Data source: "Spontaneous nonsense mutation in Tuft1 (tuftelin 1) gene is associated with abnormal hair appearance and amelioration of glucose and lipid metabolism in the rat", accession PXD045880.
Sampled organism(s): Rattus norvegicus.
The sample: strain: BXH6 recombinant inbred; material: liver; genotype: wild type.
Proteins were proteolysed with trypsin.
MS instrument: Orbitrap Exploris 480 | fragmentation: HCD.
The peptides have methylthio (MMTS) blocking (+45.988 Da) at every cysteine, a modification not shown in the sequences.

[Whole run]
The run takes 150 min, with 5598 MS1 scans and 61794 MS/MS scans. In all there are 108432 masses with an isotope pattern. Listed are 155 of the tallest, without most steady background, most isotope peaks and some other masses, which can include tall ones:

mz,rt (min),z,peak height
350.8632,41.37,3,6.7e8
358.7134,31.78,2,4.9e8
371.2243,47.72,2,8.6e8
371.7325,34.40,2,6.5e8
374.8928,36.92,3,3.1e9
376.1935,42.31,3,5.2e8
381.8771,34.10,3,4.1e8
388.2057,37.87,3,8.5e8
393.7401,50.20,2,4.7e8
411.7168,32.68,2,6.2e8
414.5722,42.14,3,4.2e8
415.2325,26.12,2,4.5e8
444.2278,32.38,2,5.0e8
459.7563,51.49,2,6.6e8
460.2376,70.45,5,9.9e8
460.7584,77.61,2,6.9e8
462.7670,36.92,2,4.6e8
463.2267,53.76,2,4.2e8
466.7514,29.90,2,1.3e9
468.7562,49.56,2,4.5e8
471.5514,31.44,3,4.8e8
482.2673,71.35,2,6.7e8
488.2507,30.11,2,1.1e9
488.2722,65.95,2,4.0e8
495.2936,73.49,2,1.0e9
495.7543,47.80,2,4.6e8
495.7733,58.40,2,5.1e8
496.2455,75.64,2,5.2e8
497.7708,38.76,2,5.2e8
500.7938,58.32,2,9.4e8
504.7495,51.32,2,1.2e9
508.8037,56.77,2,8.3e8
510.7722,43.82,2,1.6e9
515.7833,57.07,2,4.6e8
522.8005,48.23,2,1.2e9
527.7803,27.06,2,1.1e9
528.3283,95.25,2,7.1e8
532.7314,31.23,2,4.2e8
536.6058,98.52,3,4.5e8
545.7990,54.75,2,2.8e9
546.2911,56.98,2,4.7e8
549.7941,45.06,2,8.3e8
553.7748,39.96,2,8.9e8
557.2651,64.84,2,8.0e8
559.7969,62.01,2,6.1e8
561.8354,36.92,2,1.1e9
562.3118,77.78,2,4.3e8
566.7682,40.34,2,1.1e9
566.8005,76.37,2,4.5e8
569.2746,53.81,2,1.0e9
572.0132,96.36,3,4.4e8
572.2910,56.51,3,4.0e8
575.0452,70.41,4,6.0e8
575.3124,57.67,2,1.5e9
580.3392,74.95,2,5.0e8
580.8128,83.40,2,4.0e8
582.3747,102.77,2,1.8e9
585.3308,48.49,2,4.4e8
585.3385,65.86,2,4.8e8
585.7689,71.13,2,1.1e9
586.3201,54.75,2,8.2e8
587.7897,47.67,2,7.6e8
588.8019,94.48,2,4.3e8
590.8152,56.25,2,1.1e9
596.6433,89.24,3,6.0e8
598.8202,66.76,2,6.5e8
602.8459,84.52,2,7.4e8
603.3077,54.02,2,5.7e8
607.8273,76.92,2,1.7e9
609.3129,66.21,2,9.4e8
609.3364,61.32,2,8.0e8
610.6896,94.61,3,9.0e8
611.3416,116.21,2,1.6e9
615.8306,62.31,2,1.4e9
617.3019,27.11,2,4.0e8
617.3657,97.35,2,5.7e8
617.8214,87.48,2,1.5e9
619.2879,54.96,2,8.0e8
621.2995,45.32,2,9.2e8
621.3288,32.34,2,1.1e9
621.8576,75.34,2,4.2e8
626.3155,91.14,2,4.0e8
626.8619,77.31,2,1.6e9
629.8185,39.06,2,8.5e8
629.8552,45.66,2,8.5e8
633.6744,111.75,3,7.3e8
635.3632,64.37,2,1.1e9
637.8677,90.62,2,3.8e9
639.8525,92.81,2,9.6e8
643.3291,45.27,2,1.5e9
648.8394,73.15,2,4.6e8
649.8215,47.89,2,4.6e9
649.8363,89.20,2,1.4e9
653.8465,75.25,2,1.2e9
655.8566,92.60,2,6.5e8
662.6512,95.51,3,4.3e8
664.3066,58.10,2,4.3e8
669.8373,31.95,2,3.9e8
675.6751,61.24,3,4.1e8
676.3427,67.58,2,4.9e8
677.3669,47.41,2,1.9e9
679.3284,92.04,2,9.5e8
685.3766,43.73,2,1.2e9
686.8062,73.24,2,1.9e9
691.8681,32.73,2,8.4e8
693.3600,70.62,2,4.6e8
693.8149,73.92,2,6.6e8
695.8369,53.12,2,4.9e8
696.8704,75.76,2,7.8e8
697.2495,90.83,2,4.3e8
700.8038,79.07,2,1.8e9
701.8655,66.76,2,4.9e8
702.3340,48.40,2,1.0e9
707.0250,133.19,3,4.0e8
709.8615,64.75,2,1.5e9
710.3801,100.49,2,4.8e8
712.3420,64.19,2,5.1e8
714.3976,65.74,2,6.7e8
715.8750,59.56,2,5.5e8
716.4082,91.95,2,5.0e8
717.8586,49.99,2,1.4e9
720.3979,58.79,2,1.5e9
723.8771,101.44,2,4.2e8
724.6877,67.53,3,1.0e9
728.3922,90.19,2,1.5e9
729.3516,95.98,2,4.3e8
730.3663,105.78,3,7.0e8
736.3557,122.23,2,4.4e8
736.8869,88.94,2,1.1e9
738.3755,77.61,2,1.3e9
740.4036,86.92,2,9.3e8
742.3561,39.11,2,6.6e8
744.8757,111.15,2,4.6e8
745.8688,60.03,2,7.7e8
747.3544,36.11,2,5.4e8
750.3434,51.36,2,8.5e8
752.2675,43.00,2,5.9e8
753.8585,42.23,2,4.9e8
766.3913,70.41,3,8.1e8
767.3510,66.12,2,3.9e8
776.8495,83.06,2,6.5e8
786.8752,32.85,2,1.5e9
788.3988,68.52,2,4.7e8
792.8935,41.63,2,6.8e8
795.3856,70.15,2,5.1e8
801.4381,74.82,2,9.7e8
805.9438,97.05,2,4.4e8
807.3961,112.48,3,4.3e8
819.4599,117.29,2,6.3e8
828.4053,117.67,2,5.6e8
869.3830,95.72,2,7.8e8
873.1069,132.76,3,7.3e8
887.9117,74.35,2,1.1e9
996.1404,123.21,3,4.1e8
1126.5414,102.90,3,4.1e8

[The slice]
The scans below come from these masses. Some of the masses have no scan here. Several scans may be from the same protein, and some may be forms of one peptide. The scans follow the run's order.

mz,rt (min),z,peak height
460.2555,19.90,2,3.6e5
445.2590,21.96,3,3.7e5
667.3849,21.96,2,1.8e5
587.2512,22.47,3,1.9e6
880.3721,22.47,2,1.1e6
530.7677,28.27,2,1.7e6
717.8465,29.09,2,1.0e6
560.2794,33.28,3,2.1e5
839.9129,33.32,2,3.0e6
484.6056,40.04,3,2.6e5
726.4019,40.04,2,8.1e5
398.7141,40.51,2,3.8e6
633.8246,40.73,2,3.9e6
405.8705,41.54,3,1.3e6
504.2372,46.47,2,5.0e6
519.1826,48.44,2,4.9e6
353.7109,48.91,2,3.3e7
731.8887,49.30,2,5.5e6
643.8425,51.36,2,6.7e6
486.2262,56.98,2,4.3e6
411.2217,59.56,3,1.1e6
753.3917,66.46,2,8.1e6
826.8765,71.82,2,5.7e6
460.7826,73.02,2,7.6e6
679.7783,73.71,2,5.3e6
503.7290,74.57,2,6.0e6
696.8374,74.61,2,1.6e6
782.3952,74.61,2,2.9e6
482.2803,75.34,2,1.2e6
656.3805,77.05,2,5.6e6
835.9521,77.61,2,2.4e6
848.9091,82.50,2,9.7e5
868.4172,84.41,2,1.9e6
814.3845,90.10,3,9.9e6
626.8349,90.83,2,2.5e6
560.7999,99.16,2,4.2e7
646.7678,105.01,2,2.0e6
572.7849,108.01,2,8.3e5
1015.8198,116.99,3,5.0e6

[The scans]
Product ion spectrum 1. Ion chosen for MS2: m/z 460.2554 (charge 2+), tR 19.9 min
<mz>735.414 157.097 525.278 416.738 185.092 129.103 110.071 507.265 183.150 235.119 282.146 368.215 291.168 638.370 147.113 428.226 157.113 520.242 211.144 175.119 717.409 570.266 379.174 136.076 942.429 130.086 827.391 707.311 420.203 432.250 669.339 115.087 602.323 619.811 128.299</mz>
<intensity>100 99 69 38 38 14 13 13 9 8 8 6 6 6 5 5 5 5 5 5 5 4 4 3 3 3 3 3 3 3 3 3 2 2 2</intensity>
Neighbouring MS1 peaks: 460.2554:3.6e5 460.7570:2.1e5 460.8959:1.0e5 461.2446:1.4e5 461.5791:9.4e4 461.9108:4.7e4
Annotation:
imm(H) 110.07
y1-H2O 129.10
y1-NH3 130.09
y1 147.11
a2 157.10
int(PI-CO) 183.15
b2 185.09
int(PI) 211.14
int(PH) 235.12
b3 282.15
y3 291.17
y7++ 368.22
int(PHGS) 379.17
y8++ 416.74
y4 428.23
y5-H2O 507.27
y5 525.28
y6 638.37
y7-H2O 717.41
y7 735.41
Putative IDs:
1. SPPIPHGSK - 99%
From: 1,4-alpha-glucan branching enzyme (Gbe1, A0A0G2JTB2)

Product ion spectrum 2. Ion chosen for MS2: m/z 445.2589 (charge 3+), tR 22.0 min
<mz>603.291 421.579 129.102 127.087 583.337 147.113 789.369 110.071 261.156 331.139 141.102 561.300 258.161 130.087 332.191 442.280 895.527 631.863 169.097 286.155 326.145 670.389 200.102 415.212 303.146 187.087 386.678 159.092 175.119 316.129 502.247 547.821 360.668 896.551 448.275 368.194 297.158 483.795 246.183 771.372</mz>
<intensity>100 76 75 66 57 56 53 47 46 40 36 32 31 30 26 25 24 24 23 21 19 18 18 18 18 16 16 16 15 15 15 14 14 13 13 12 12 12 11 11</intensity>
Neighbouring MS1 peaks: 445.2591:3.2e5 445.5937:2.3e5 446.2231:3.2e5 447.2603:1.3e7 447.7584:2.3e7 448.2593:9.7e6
Annotation:
y1-H2O 129.10
y1-NH3 130.09
a2 141.10
y1 147.11
b2 169.10
y2 246.18
int(PAQ) 297.16
b4 368.19
y13+++ 421.58
y9++ 448.28
y10++ 483.80
y11++ 547.82
y12++ 583.34
y13++ 631.86
y7 670.39
y9 895.53
Putative IDs:
1. APAQAPKGAQAPVK - 99%
From: Large ribosomal subunit protein eL29 (Rpl29, P25886)

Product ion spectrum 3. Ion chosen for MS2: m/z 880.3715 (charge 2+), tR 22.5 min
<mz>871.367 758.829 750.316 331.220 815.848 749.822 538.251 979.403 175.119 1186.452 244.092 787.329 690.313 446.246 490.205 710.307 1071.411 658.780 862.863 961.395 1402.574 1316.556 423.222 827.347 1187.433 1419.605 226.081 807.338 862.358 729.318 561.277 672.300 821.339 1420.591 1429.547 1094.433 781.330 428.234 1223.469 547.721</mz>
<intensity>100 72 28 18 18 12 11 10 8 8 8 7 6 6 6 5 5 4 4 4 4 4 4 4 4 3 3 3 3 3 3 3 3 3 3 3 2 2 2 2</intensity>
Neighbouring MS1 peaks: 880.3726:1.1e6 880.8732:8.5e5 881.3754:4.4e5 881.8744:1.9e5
Annotation:
y1 175.12
b2-H2O 226.08
b2 244.09
y2 331.22
int(PPVE) 423.22
y3-H2O 428.23
y3 446.25
y8++ 490.21
int(PPVED) 538.25
y9++ 547.72
y4 561.28
y5-H2O 672.30
y5 690.31
y12++ 710.31
y13-H2O++ 749.82
y13-NH3++ 750.32
y13++ 758.83
b7 781.33
y6-H2O 787.33
y14-NH3++ 807.34
y14++ 815.85
parent-H2O++ 871.37
y8-H2O 961.40
y8 979.40
y9 1094.43
y10 1223.47
y12-NH3 1402.57
y12 1419.61
Putative IDs:
1. ENPPVEDSSDEDDRR - 99%
From: dolichyl-diphosphooligosaccharide--protein glycotransferase (Stt3b, A0ABK0L9F4)

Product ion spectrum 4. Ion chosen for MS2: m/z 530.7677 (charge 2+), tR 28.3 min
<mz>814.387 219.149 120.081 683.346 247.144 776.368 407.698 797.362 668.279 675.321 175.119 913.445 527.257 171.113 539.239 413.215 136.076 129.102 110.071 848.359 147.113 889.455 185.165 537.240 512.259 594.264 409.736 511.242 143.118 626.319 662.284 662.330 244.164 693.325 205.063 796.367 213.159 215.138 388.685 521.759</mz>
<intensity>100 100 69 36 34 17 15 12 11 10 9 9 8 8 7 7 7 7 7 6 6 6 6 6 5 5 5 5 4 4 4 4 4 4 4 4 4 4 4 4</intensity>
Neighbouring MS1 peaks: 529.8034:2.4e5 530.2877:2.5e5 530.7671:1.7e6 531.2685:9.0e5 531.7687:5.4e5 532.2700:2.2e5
Annotation:
imm(H) 110.07
imm(F) 120.08
y1-H2O 129.10
y1 147.11
a2 219.15
b2 247.14
y7++ 407.70
y3 413.22
parent-H2O++ 521.76
y4 527.26
y5 626.32
y6 683.35
y7-NH3 797.36
y7 814.39
Putative IDs:
1. FVMGVNHEK - 99%
From: Glyceraldehyde-3-phosphate dehydrogenase (Gapdh, P04797)

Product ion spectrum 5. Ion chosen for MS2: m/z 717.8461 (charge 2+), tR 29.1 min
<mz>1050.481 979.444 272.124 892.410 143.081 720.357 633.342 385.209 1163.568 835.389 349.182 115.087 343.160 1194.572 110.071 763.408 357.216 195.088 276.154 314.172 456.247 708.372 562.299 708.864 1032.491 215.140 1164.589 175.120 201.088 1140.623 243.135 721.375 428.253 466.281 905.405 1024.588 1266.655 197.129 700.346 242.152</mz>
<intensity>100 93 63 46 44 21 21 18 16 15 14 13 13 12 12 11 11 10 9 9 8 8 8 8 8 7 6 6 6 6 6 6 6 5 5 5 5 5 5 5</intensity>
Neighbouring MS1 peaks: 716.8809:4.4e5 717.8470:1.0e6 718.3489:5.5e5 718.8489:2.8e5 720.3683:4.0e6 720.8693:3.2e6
Annotation:
a2 115.09
b2 143.08
y1 175.12
int(AE) 201.09
int(EI-CO) 215.14
int(EI) 243.14
b3 272.12
int(AEI) 314.17
y3 349.18
a4 357.22
b4 385.21
a5 428.25
b5 456.25
y5 562.30
y7 720.36
y8 835.39
y9 892.41
y10 979.44
y11 1050.48
y12 1163.57
Putative IDs:
1. AAEIASGDSANVSSR - 99%
From: Phosphatidylinositol 4,5-bisphosphate 3-kinase catalytic subunit beta isoform (Pik3cb, Q9Z1L0)

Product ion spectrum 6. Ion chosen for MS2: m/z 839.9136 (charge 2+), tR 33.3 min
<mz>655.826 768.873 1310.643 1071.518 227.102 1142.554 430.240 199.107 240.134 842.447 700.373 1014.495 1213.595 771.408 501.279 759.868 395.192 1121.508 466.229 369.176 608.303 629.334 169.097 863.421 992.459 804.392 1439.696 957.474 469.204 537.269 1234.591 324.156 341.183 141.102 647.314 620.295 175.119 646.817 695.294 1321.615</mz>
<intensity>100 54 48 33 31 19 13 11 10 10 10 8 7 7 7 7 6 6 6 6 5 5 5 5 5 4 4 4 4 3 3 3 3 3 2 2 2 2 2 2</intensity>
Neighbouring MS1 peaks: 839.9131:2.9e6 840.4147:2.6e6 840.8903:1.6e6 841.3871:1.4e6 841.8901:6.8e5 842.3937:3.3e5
Annotation:
int(AP-CO) 141.10
int(AP) 169.10
y1 175.12
int(PE-CO) 199.11
int(PE) 227.10
b3 240.13
int(PEP) 324.16
a4 341.18
b4 369.18
int(APEP) 395.19
y4 430.24
b5 466.23
int(PAAGGD) 469.20
y5 501.28
b6 537.27
b7 608.30
y6 629.33
y15-H2O++ 646.82
b8-H2O 647.31
y15++ 655.83
y7 700.37
y17-H2O++ 759.87
y17++ 768.87
y8 771.41
y18++ 804.39
y9 842.45
y10 957.47
y11 1014.50
y12 1071.52
y13 1142.55
y14 1213.60
y15 1310.64
y16 1439.70
Putative IDs:
1. AAPEPAAGGDAAAQAPSAR - 99%
From: Cardiolipin synthase (CMP-forming) (Crls1, Q5U2V5)
Probably co-isolated: GSQSSLEEGSVTGSEAR [z=2] - y6 620.30, y9 863.42, y10 992.46, y11 1121.51, y12 1234.59, y13 1321.62

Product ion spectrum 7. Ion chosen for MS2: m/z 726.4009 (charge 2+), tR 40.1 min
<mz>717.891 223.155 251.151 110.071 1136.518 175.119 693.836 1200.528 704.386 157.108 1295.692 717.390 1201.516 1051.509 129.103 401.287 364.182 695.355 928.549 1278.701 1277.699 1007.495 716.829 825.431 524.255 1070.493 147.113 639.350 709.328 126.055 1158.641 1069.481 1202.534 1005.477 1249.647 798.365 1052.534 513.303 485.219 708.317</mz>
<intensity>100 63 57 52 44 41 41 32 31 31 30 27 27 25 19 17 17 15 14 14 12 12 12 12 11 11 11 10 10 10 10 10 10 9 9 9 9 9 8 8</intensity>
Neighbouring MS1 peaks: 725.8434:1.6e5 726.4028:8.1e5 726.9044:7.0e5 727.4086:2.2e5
Annotation:
imm(H) 110.07
y1-H2O 157.11
y1 175.12
y3 401.29
y4-NH3 513.30
b4 524.26
b11++ 639.35
parent-H2O++ 717.39
parent-NH3++ 717.89
b7 825.43
y8 928.55
b9 1051.51
y10 1158.64
b11 1277.70
b11 isotope 1278.70
y11 1295.69
Putative IDs:
1. RHTELSTPELLR - 99%
From: Afamin (Afm, P36953)

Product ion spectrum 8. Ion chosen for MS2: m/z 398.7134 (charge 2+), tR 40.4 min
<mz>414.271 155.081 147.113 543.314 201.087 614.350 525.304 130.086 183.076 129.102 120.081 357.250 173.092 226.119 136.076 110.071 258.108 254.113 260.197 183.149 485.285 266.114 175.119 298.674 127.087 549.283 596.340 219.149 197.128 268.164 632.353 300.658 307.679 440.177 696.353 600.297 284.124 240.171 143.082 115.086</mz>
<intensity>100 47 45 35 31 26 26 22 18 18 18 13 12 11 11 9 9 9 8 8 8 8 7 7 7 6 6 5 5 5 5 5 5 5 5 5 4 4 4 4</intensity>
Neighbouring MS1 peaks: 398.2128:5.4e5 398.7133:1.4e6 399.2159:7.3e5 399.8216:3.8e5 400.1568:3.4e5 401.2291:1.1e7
Annotation:
int(AA-CO) 115.09
y1-H2O 129.10
y1-NH3 130.09
int(AA) 143.08
y1 147.11
a2 155.08
int(AE-CO) 173.09
b2 183.08
int(AE) 201.09
a3 226.12
b3 254.11
int(AEG) 258.11
y2 260.20
int(EGP-H2O) 266.11
int(GPL) 268.16
int(EGP) 284.12
y6-H2O++ 298.67
y6++ 307.68
y3 357.25
y4 414.27
b5 440.18
y5-H2O 525.30
y5 543.31
y6-H2O 596.34
y6 614.35
Putative IDs:
1. (pyro)-QAAEGPLK - 99%
From: Glyceraldehyde-3-phosphate dehydrogenase (Gapdh, P04797)

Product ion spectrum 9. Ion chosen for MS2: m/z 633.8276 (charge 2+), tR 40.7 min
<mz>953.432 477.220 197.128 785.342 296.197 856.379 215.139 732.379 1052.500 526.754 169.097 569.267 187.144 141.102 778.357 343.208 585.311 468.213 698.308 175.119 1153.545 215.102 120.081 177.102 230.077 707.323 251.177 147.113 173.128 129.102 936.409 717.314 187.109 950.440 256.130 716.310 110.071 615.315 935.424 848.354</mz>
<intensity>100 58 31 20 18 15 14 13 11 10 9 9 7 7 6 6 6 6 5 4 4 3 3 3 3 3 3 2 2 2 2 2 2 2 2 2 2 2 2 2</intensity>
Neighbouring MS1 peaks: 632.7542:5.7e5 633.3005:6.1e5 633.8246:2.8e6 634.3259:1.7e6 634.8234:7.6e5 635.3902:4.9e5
Annotation:
int(PA-CO) 141.10
int(PA) 169.10
y1 175.12
a2 187.14
b2-H2O 197.13
b2 215.14
int(PAS) 256.13
b3-H2O 296.20
y9-H2O++ 468.21
y9++ 477.22
y10++ 526.75
y5 569.27
y6 698.31
y7 785.34
y8 856.38
y9-H2O 935.42
y9-NH3 936.41
y9 953.43
y10 1052.50
y11 1153.55
Putative IDs:
1. ITVPASEGSSYR - 90%
From: Heparan sulfate proteoglycan 2 (Hspg2, F1LTJ5)

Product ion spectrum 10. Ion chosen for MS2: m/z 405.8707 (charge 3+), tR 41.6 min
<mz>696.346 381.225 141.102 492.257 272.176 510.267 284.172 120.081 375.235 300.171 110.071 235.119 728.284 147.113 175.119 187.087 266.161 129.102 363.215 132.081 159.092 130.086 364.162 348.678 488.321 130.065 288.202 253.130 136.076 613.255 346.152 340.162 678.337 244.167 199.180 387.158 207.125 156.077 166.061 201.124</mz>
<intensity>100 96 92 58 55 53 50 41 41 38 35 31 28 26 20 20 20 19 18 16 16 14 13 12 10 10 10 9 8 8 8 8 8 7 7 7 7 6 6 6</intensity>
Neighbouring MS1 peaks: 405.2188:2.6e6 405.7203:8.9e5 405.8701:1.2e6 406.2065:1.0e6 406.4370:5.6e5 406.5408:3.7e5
Annotation:
y1 175.12
y2 288.20
y3 375.24
b3 387.16
y4 488.32
b5 613.26
b6 728.28
Putative IDs:
1. DDRPEDLSLR - 90%
From: Afamin (Afm, P36953)

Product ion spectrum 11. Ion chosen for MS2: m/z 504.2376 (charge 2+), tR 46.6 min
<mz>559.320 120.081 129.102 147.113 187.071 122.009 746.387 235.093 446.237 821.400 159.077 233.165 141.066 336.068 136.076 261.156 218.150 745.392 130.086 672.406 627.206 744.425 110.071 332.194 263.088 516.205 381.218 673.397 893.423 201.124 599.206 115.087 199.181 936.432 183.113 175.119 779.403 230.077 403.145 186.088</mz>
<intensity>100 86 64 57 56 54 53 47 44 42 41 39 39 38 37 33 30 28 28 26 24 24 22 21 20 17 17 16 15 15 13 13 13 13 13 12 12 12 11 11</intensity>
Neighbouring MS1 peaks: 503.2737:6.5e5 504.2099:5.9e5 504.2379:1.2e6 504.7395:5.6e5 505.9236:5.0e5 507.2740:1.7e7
Annotation:
y1-H2O 129.10
y1-NH3 130.09
y1 147.11
a2 159.08
b2 187.07
y2 261.16
y3 332.19
b3 336.07
y4 446.24
y5 559.32
y6 672.41
y7 821.40
y8 936.43
Putative IDs:
1. ADCIINANK - 99%
From: Afamin (Afm, P36953)

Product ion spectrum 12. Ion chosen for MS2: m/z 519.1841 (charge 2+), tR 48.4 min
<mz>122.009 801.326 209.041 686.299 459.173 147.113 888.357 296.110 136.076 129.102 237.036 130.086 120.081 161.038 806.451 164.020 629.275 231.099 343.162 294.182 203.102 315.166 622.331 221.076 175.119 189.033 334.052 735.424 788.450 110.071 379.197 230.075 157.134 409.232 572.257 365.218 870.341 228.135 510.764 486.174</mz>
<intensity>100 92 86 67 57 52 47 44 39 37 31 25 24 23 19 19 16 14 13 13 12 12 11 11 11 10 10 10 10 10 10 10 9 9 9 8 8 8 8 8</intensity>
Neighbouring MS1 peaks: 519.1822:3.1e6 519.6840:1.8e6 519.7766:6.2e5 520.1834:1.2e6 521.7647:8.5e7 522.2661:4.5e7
Annotation:
a1 122.01
y1-H2O 129.10
y1-NH3 130.09
imm(Y) 136.08
y1 147.11
a2 209.04
int(GGI) 228.14
int(DGG) 230.08
b2 237.04
y2 296.11
b3-H2O 334.05
int(DGGI) 343.16
y3 459.17
y4 572.26
y5 629.28
y6 686.30
y7 801.33
y8-H2O 870.34
y8 888.36
Putative IDs:
1. CSDGGIYCK - 99%
From: 1,4-alpha-glucan branching enzyme (Gbe1, A0A0G2JTB2)

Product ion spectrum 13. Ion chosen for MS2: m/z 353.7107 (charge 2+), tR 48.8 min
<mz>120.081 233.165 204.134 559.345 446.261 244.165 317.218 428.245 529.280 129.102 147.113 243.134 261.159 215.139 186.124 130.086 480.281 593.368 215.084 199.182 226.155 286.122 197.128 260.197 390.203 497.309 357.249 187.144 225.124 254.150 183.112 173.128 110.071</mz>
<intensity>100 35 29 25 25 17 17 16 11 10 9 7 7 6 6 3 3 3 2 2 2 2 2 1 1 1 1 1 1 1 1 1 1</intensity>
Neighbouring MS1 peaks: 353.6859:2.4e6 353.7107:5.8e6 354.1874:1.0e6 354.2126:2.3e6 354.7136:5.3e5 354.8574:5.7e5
Annotation:
y1-H2O 129.10
y1-NH3 130.09
y1 147.11
y2-H2O 186.12
y2 204.13
y3 317.22
b4 390.20
Putative IDs:
1. KSSSLGK - 95%
From: Marker of proliferation Ki-67 (Mki67, D4A0Y6)

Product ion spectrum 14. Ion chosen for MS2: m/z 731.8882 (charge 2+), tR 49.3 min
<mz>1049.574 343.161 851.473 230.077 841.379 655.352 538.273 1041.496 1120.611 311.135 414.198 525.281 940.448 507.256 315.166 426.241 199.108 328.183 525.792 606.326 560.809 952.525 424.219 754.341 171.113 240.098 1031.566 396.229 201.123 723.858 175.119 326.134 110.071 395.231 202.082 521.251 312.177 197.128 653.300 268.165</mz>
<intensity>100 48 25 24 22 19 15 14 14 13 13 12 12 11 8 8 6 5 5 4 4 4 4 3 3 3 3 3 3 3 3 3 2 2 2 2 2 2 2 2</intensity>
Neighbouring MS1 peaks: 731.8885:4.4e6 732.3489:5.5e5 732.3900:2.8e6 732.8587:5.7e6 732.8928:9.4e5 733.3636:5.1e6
Annotation:
int(PT-CO) 171.11
y1 175.12
int(PV) 197.13
int(PT) 199.11
a2 202.08
b2 230.08
a3 315.17
b3-NH3 326.13
b3 343.16
int(PTPV) 395.23
b4 414.20
y8++ 426.24
y11++ 560.81
y6 655.35
y8 851.47
y9 952.53
y10-H2O 1031.57
y10 1049.57
y11 1120.61
Putative IDs:
1. NDLAPTPVPQSAPR - 99%
From: Eukaryotic translation initiation factor 2A (Eif2a, A0A8I6GH40)

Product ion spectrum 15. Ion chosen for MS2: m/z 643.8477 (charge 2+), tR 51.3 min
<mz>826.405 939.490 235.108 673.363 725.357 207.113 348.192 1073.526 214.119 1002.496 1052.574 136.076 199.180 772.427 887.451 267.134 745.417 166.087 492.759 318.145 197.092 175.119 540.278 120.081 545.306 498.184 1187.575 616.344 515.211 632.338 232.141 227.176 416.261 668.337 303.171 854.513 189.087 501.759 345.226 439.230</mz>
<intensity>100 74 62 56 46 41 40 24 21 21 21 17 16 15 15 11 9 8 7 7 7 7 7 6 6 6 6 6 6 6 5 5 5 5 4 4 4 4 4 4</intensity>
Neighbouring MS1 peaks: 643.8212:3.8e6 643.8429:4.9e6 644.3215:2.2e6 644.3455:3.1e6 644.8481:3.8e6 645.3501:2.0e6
Annotation:
imm(Y) 136.08
y1 175.12
int(II-CO) 199.18
a2 207.11
int(II) 227.18
b2 235.11
b3 348.19
y3 439.23
y4 540.28
y5 668.34
y6 725.36
y7 826.41
y8 939.49
y9 1052.57
Putative IDs:
1. AYIITGQTYTR - 90%
From: Adenylosuccinate lyase (Adsl, A6HSY1)

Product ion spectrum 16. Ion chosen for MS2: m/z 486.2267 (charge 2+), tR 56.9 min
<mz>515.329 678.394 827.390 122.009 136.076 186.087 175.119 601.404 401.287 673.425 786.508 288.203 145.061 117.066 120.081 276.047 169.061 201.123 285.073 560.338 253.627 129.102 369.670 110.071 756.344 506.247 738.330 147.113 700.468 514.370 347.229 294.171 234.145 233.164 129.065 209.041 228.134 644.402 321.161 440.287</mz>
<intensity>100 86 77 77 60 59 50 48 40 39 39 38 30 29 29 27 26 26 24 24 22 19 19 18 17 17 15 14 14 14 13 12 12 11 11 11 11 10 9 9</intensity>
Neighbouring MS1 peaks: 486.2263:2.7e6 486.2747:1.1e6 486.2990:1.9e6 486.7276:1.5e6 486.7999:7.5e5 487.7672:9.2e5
Annotation:
a2 117.07
imm(Y) 136.08
b2 145.06
y1 175.12
int(NI) 228.13
b3-H2O 276.05
y2 288.20
y3 401.29
y4 515.33
y5 678.39
y6 827.39
Putative IDs:
1. GSCYNIIR - 99%
From: Carotenoid-cleaving dioxygenase, mitochondrial (Bco2, A3KN98)

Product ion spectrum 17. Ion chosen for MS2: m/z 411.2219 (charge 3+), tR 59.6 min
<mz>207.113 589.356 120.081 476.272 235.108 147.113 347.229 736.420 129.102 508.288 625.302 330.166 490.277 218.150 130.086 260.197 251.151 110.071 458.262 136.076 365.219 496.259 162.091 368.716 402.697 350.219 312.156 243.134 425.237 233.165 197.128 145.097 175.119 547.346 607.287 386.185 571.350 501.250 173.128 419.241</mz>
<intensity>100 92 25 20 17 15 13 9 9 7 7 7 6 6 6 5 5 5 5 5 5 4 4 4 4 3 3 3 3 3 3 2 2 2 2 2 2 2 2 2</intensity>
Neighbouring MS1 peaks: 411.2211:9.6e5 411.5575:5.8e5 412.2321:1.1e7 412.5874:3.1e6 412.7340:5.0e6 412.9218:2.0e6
Annotation:
imm(H) 110.07
imm(F) 120.08
y1-H2O 129.10
y1-NH3 130.09
y1 147.11
y2 218.15
b2 251.15
b3 350.22
y3 365.22
b4-H2O 419.24
b5-H2O 490.28
y4 496.26
b5 508.29
y5-H2O 607.29
y5 625.30
Putative IDs:
1. LHVSAVEMFAK - 99%
From: Tetratricopeptide repeat protein 38 (Ttc38, D4ACL2)

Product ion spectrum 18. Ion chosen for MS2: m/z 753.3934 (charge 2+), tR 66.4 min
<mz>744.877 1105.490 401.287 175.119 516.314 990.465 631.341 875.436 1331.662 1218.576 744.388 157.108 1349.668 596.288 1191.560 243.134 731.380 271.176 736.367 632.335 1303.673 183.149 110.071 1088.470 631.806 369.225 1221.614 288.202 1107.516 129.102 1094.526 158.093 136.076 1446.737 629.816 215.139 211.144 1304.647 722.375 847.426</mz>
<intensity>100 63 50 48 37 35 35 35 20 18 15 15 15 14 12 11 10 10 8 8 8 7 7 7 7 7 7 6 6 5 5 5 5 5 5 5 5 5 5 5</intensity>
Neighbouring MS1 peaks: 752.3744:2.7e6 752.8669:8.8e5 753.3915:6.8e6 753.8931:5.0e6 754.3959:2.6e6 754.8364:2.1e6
Annotation:
y1-H2O 157.11
y1-NH3 158.09
y1 175.12
int(LT) 215.14
y2-NH3 271.18
y2 288.20
y3 401.29
y4 516.31
y5 631.34
parent-H2O++ 744.39
parent-NH3++ 744.88
b7 875.44
b8 990.47
b9-NH3 1088.47
b9 1105.49
b10 1218.58
y10 1221.61
a11 1303.67
b11 1331.66
y11 1349.67
Putative IDs:
1. RQFNLTDDDLLR - 99%
From: 1,4-alpha-glucan branching enzyme (Gbe1, A0A0G2JTB2)

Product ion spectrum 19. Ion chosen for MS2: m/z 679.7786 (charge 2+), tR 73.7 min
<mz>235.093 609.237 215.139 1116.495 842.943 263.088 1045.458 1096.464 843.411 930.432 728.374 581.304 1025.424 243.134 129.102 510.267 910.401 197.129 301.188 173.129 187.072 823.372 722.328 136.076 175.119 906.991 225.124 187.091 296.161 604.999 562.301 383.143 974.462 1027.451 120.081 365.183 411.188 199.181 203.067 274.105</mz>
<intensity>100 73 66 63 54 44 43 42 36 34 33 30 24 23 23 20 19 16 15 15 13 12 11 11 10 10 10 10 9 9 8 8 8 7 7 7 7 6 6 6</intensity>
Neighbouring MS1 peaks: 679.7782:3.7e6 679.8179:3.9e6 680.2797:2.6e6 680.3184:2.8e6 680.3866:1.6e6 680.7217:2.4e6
Annotation:
y1-H2O 129.10
a2 235.09
b2 263.09
int(ADS) 274.11
y3 383.14
y5 609.24
y6 722.33
y7 823.37
y8 910.40
y9 1025.42
y10 1096.46
Putative IDs:
1. CLADSTLPECSK - 99%
From: Afamin (Afm, P36953)

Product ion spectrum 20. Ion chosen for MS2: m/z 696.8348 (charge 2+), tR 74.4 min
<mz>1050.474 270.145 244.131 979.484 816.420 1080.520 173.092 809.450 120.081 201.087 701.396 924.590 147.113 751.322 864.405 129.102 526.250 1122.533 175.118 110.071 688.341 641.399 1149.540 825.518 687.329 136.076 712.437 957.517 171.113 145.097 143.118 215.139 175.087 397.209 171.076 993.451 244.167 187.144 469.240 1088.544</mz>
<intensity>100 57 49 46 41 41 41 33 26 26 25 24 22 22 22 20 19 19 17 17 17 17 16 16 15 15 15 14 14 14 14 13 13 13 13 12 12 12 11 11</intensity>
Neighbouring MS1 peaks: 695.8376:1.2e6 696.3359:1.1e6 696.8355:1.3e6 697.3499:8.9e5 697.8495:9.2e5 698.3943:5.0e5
Annotation:
a2 145.10
b2 173.09
y1 175.12
b3 244.13
y6 751.32
y7 864.41
y8 993.45
y9 1050.47
y10 1149.54
Putative IDs:
1. TAAVGEICQEGLR - 99%
From: tRNA (guanine(26)-N(2))-dimethyltransferase (Trmt1, A0A140UHW6)

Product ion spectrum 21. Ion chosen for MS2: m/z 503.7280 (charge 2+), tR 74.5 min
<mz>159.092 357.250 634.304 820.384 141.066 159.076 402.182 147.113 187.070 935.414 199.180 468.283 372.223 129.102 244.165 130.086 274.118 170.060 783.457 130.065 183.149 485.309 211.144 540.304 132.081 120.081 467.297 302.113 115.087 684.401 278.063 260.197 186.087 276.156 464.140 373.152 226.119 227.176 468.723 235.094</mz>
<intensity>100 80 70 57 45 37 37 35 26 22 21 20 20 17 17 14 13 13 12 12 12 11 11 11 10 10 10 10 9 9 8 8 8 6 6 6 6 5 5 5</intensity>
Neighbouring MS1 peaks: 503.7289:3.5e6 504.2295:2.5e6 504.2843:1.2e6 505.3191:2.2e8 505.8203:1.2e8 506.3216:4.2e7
Annotation:
y1-H2O 129.10
y1-NH3 130.09
y1 147.11
a2 159.08
imm(W) 159.09
int(PL-CO) 183.15
b2 187.07
int(PL) 211.14
int(QP) 226.12
y2 260.20
int(DW-CO) 274.12
int(CQ) 278.06
int(DW) 302.11
y3 357.25
b3 373.15
y6-NH3++ 402.18
int(WCQ) 464.14
y4-H2O 467.30
y4-NH3 468.28
y4 485.31
y5 634.30
y6 820.38
y7 935.41
Putative IDs:
1. ADWCQPLK - 99%
From: Afamin (Afm, P36953)

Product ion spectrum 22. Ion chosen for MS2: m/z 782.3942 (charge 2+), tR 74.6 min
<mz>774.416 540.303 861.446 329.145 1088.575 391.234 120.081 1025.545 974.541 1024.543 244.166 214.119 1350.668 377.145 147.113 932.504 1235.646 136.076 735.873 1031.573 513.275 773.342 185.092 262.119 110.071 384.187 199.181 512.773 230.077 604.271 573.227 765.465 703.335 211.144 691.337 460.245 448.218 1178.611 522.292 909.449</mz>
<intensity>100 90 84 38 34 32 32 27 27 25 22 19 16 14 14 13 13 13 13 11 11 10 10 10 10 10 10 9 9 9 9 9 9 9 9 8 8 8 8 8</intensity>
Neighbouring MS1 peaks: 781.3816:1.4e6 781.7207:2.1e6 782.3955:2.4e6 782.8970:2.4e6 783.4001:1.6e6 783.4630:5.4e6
Annotation:
imm(F) 120.08
y1 147.11
int(SP) 185.09
b2 214.12
int(ND) 230.08
int(FN) 262.12
b3 329.15
int(NDF) 377.15
int(PGTQ) 384.19
y3 391.23
b5-NH3 573.23
b6 703.34
b7-NH3 773.34
y7 774.42
y8 861.45
y10 1088.58
y11 1235.65
y12 1350.67
Putative IDs:
1. VNDFNLSPGTQPFK - 99%
From: Eukaryotic translation initiation factor 2A (Eif2a, A0A8I6GH40)

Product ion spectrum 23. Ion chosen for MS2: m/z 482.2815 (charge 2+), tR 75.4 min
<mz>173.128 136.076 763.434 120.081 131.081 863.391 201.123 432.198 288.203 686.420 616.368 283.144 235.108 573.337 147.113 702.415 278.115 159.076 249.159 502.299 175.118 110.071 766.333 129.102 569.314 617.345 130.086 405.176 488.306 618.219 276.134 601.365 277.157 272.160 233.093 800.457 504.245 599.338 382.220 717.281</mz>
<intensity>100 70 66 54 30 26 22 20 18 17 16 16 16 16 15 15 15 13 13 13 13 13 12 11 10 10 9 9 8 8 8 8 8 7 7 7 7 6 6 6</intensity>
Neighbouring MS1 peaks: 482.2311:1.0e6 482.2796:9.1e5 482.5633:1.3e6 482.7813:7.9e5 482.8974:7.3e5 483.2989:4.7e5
Annotation:
imm(F) 120.08
y1-H2O 129.10
y1-NH3 130.09
y1 147.11
a2 173.13
b2 201.12
int(FQ) 276.13
y6++ 382.22
int(FQE) 405.18
y4 488.31
int(FQEV) 504.25
y5-NH3 599.34
y5 616.37
y6 763.43
Putative IDs:
1. SLFQEVLK - 99%
From: Transmembrane protein 177 (Tmem177, Q4KM93)

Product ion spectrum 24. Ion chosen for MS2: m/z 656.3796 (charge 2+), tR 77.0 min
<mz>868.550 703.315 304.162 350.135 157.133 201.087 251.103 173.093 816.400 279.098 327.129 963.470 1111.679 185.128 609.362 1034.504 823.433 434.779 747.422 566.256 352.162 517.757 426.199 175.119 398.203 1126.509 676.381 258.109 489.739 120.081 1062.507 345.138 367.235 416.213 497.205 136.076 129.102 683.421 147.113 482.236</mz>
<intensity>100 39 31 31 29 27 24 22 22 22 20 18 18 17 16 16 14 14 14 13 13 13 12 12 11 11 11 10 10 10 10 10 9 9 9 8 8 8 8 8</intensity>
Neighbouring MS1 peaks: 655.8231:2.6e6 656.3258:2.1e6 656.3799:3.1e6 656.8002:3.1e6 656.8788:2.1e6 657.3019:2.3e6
Annotation:
y1-H2O 129.10
y1 147.11
a2 173.09
b2 201.09
b3 258.11
b4-H2O 327.13
b4 345.14
int(VPAV) 367.24
b5-H2O 426.20
y8++ 434.78
int(PAVVIE) 609.36
y8 868.55
y11 1111.68
Putative IDs:
1. AEGSVPAVVIEIK - 90%
From: Proton-coupled zinc antiporter SLC30A1 (Slc30a1, Q62720)

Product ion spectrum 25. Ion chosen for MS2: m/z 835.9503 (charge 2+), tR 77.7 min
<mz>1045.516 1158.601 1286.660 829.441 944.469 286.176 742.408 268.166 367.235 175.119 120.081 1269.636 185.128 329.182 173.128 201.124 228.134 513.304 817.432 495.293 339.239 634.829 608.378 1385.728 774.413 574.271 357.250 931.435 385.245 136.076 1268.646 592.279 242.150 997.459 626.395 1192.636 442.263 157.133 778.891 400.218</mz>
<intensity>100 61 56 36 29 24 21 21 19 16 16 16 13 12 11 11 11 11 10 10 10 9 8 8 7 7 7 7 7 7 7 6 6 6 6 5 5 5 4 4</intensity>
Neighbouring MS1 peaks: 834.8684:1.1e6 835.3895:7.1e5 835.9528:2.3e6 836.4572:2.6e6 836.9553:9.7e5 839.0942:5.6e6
Annotation:
a2 157.13
int(TV-CO) 173.13
y1 175.12
b2 185.13
int(TV) 201.12
int(VQ) 228.13
int(QI) 242.15
b3-H2O 268.17
b3 286.18
int(TVQ) 329.18
a4 357.25
b4-H2O 367.24
b4 385.25
int(ATVQ) 400.22
int(TVQI) 442.26
b5-H2O 495.29
b5 513.30
b6-H2O 608.38
y11-H2O++ 634.83
y6 742.41
y7 829.44
y8 944.47
y9 1045.52
y10 1158.60
y11-H2O 1268.65
y11-NH3 1269.64
y11 1286.66
y12 1385.73
Putative IDs:
1. LATVQITDSPEEIVR - 99%
From: tryptophan--tRNA ligase (Wars2, F1M8H2)

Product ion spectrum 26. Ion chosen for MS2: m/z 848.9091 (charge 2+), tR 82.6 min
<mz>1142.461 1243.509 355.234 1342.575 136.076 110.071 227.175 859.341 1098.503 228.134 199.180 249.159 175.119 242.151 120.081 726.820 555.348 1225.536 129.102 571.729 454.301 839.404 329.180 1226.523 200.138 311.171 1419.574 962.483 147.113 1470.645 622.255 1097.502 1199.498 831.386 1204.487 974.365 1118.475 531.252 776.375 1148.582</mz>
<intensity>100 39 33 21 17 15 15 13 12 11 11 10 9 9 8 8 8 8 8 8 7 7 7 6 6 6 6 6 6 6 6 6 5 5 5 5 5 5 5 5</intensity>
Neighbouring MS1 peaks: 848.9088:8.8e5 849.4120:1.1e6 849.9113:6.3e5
Annotation:
imm(Y) 136.08
y1 175.12
a2 199.18
int(QV-CO) 200.14
b2 227.18
int(QV) 228.13
int(LQ) 242.15
int(QVT-H2O) 311.17
int(QVT) 329.18
b3 355.23
b4 454.30
b5 555.35
y10++ 571.73
y11++ 622.26
y13-H2O++ 726.82
y7 859.34
y8 974.37
y10 1142.46
y11 1243.51
y12 1342.58
y13 1470.65
Putative IDs:
1. LLQVTPADSGEYVCR - 99%
From: Heparan sulfate proteoglycan 2 (Hspg2, F1LTJ5)

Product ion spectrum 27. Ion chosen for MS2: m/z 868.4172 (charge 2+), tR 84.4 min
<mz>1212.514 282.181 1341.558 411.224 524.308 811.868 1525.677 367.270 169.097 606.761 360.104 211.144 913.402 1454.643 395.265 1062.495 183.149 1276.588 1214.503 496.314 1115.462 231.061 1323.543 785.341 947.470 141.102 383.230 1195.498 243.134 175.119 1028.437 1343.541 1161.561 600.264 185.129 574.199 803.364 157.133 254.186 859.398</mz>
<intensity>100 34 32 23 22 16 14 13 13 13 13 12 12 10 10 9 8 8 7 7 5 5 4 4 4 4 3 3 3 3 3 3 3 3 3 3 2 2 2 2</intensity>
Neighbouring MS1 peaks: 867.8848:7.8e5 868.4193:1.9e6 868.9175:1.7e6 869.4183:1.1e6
Annotation:
int(PA-CO) 141.10
int(AI-CO) 157.13
int(PA) 169.10
y1 175.12
a2 183.15
int(AI) 185.13
b2 211.14
int(IE) 243.13
a3 254.19
b3 282.18
a4 367.27
b4 395.27
int(PAIE) 411.22
a5 496.31
b5 524.31
y4 600.26
y10++ 606.76
y6 785.34
y14++ 811.87
parent-H2O++ 859.40
y7 913.40
y8 1028.44
y9 1115.46
y10 1212.51
y11-H2O 1323.54
y11 1341.56
y12 1454.64
y13 1525.68
Putative IDs:
1. LPAIEPSDQGQYLCR - 99%
From: Heparan sulfate proteoglycan 2 (Hspg2, F1LTJ5)

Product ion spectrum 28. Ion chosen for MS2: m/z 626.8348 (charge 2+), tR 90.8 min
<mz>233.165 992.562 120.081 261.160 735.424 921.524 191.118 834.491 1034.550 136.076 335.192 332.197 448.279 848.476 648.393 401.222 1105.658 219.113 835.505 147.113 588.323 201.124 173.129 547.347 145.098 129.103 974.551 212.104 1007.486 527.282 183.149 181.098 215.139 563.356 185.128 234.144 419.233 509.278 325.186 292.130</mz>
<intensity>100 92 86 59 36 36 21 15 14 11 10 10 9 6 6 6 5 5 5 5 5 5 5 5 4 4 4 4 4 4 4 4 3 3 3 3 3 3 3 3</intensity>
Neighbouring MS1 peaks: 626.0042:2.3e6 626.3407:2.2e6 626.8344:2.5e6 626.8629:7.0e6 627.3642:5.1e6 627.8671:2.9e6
Annotation:
imm(F) 120.08
y1-H2O 129.10
y1 147.11
a2 191.12
b2 219.11
y5 563.36
y10 1034.55
Putative IDs:
1. AFGEDAVGVIFK - 90%
From: Phosphatidylinositol 4,5-bisphosphate 3-kinase catalytic subunit beta isoform (Pik3cb, Q9Z1L0)
Probably co-isolated: FLASVSTVLTSK [z=2] - y2 234.14, b2 261.16, b3 332.20, y3 335.19, y4 448.28, y5 547.35, y6 648.39, y7 735.42, y8 834.49, y9 921.52, y10 992.56

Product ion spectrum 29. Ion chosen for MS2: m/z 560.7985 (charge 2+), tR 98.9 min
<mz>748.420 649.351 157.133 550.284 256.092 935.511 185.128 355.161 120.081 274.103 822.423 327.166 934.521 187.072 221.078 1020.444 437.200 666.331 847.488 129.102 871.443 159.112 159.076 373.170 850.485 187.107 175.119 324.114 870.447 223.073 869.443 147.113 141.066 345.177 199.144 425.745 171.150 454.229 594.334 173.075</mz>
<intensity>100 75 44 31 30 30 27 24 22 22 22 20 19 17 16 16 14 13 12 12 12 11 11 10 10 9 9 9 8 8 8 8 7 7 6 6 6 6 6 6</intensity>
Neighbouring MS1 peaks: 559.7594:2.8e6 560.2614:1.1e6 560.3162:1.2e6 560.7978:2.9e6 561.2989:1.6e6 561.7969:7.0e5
Annotation:
a2 159.08
int(SV-CO) 159.11
int(VV-CO) 171.15
y1 175.12
b2 187.07
int(SV) 187.11
int(VV) 199.14
b3-H2O 256.09
b3 274.10
y2 324.11
a4 345.18
b4-H2O 355.16
b4 373.17
y3 437.20
b5-H2O 454.23
y4 550.28
y5 649.35
y6 748.42
y7 847.49
y8 934.52
Putative IDs:
1. ADSVVVLLCR - 99%
From: Regulator of nonsense transcripts 1 (Upf1, A0A0U1RS25)

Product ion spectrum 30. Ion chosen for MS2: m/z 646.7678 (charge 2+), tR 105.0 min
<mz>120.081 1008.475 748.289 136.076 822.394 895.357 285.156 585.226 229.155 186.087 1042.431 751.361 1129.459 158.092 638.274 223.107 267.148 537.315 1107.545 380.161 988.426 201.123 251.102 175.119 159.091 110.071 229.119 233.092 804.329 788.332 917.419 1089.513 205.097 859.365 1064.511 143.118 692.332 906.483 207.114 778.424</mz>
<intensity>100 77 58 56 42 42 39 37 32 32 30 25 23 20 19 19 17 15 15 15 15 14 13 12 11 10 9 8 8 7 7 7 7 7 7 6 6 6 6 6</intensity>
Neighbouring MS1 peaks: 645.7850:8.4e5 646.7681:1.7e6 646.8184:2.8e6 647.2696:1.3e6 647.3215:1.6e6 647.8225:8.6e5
Annotation:
imm(F) 120.08
imm(Y) 136.08
y1-NH3 158.09
y1 175.12
int(GF) 205.10
a2 223.11
b2-H2O 233.09
b2 251.10
b3-H2O 380.16
y5 585.23
y6 748.29
y7 895.36
y8 1042.43
y9 1129.46
Putative IDs:
1. YSFFYGCGFR - 99%
From: Carotenoid-cleaving dioxygenase, mitochondrial (Bco2, A3KN98)
Probably co-isolated: NAVWALSNLCR [z=2] - b2 186.09, b3 285.16, y5 638.27, y6 751.36, y7 822.39, y8 1008.48, y9 1107.55

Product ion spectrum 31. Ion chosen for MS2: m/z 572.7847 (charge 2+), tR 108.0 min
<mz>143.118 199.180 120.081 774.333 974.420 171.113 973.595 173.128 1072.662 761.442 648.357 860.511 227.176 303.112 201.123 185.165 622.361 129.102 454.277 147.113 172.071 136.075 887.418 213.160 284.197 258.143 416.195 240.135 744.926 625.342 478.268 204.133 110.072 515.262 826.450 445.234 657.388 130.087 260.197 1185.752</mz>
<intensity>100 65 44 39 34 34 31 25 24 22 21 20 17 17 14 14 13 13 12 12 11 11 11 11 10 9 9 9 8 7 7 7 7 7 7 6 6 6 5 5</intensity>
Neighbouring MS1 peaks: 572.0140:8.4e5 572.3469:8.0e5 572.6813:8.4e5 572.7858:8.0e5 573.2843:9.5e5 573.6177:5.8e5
Annotation:
imm(F) 120.08
y1-H2O 129.10
y1-NH3 130.09
a2 143.12
y1 147.11
b2 171.11
b3-H2O 240.14
b3 258.14
y2 260.20
y4 478.27
y5 625.34
y6 774.33
y7 887.42
Putative IDs:
1. GISICFSMLK - 99%
From: Exportin 7 (Xpo7, F1LQM9)

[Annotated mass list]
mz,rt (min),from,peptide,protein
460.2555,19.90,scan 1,SPPIPHGSK,Gbe1
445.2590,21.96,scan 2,APAQAPKGAQAPVK,Rpl29
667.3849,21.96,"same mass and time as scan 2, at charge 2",APAQAPKGAQAPVK,Rpl29
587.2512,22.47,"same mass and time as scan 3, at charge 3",ENPPVEDSSDEDDRR,Stt3b
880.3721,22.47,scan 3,ENPPVEDSSDEDDRR,Stt3b
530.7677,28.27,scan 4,FVMGVNHEK,Gapdh
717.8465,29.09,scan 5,AAEIASGDSANVSSR,Pik3cb
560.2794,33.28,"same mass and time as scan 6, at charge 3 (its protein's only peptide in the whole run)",AAPEPAAGGDAAAQAPSAR,Crls1 (rests on one peptide)
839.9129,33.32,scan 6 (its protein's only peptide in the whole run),AAPEPAAGGDAAAQAPSAR,Crls1 (rests on one peptide)
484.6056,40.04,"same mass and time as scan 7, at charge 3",RHTELSTPELLR,Afm
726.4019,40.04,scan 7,RHTELSTPELLR,Afm
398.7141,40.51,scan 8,(pyro)-QAAEGPLK,Gapdh
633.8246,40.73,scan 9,ITVPASEGSSYR,Hspg2
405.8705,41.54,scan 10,DDRPEDLSLR,Afm
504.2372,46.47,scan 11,ADCIINANK,Afm
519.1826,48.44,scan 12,CSDGGIYCK,Gbe1
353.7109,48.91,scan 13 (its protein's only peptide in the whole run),KSSSLGK,Mki67 (rests on one peptide)
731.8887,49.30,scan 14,NDLAPTPVPQSAPR,Eif2a
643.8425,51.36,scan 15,AYIITGQTYTR,Adsl
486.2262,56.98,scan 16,GSCYNIIR,Bco2
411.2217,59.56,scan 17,LHVSAVEMFAK,Ttc38
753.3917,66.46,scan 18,RQFNLTDDDLLR,Gbe1
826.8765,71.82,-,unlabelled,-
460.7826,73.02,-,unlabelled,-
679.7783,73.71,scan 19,CLADSTLPECSK,Afm
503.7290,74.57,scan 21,ADWCQPLK,Afm
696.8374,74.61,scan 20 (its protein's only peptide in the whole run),TAAVGEICQEGLR,Trmt1 (rests on one peptide)
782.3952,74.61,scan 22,VNDFNLSPGTQPFK,Eif2a
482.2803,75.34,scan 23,SLFQEVLK,Tmem177
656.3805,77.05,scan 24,AEGSVPAVVIEIK,Slc30a1
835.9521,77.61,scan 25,LATVQITDSPEEIVR,Wars2
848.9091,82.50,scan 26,LLQVTPADSGEYVCR,Hspg2
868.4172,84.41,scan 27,LPAIEPSDQGQYLCR,Hspg2
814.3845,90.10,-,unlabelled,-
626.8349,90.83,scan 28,AFGEDAVGVIFK,Pik3cb
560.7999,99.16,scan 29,ADSVVVLLCR,Upf1
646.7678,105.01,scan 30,YSFFYGCGFR,Bco2
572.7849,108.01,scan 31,GISICFSMLK,Xpo7
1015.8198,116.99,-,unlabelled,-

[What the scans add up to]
- Scans 1, 12 and 18: 3 peptides of 1,4-alpha-glucan branching enzyme (Gbe1, A0A0G2JTB2). These scans cover residues 81-89, 133-141 and 590-601 of its 727 residues.
- Scans 4 and 8: 2 peptides of Glyceraldehyde-3-phosphate dehydrogenase (Gapdh, P04797). These scans cover residues 129-137 and 262-269 of its 333 residues.
- Scans 5 and 28: 2 peptides of Phosphatidylinositol 4,5-bisphosphate 3-kinase catalytic subunit beta isoform (Pik3cb, Q9Z1L0). These scans cover residues 515-529 and 794-805 of its 1070 residues.
- Scans 7, 10, 11, 19 and 21: 5 peptides of Afamin (Afm, P36953). These scans cover residues 77-88, 311-329, 361-372 and 533-540 of its 608 residues.
- Scans 9, 26 and 27: 3 peptides of Heparan sulfate proteoglycan 2 (Hspg2, F1LTJ5). These scans cover residues 1935-1949, 2506-2520 and 3020-3031 of its 4408 residues.
- Scans 14 and 22: 2 peptides of Eukaryotic translation initiation factor 2A (Eif2a, A0A8I6GH40). These scans cover residues 217-230 and 550-563 of its 628 residues.
- Scans 16 and 30: 2 peptides of Carotenoid-cleaving dioxygenase, mitochondrial (Bco2, A3KN98). These scans cover residues 199-206 and 431-440 of its 532 residues.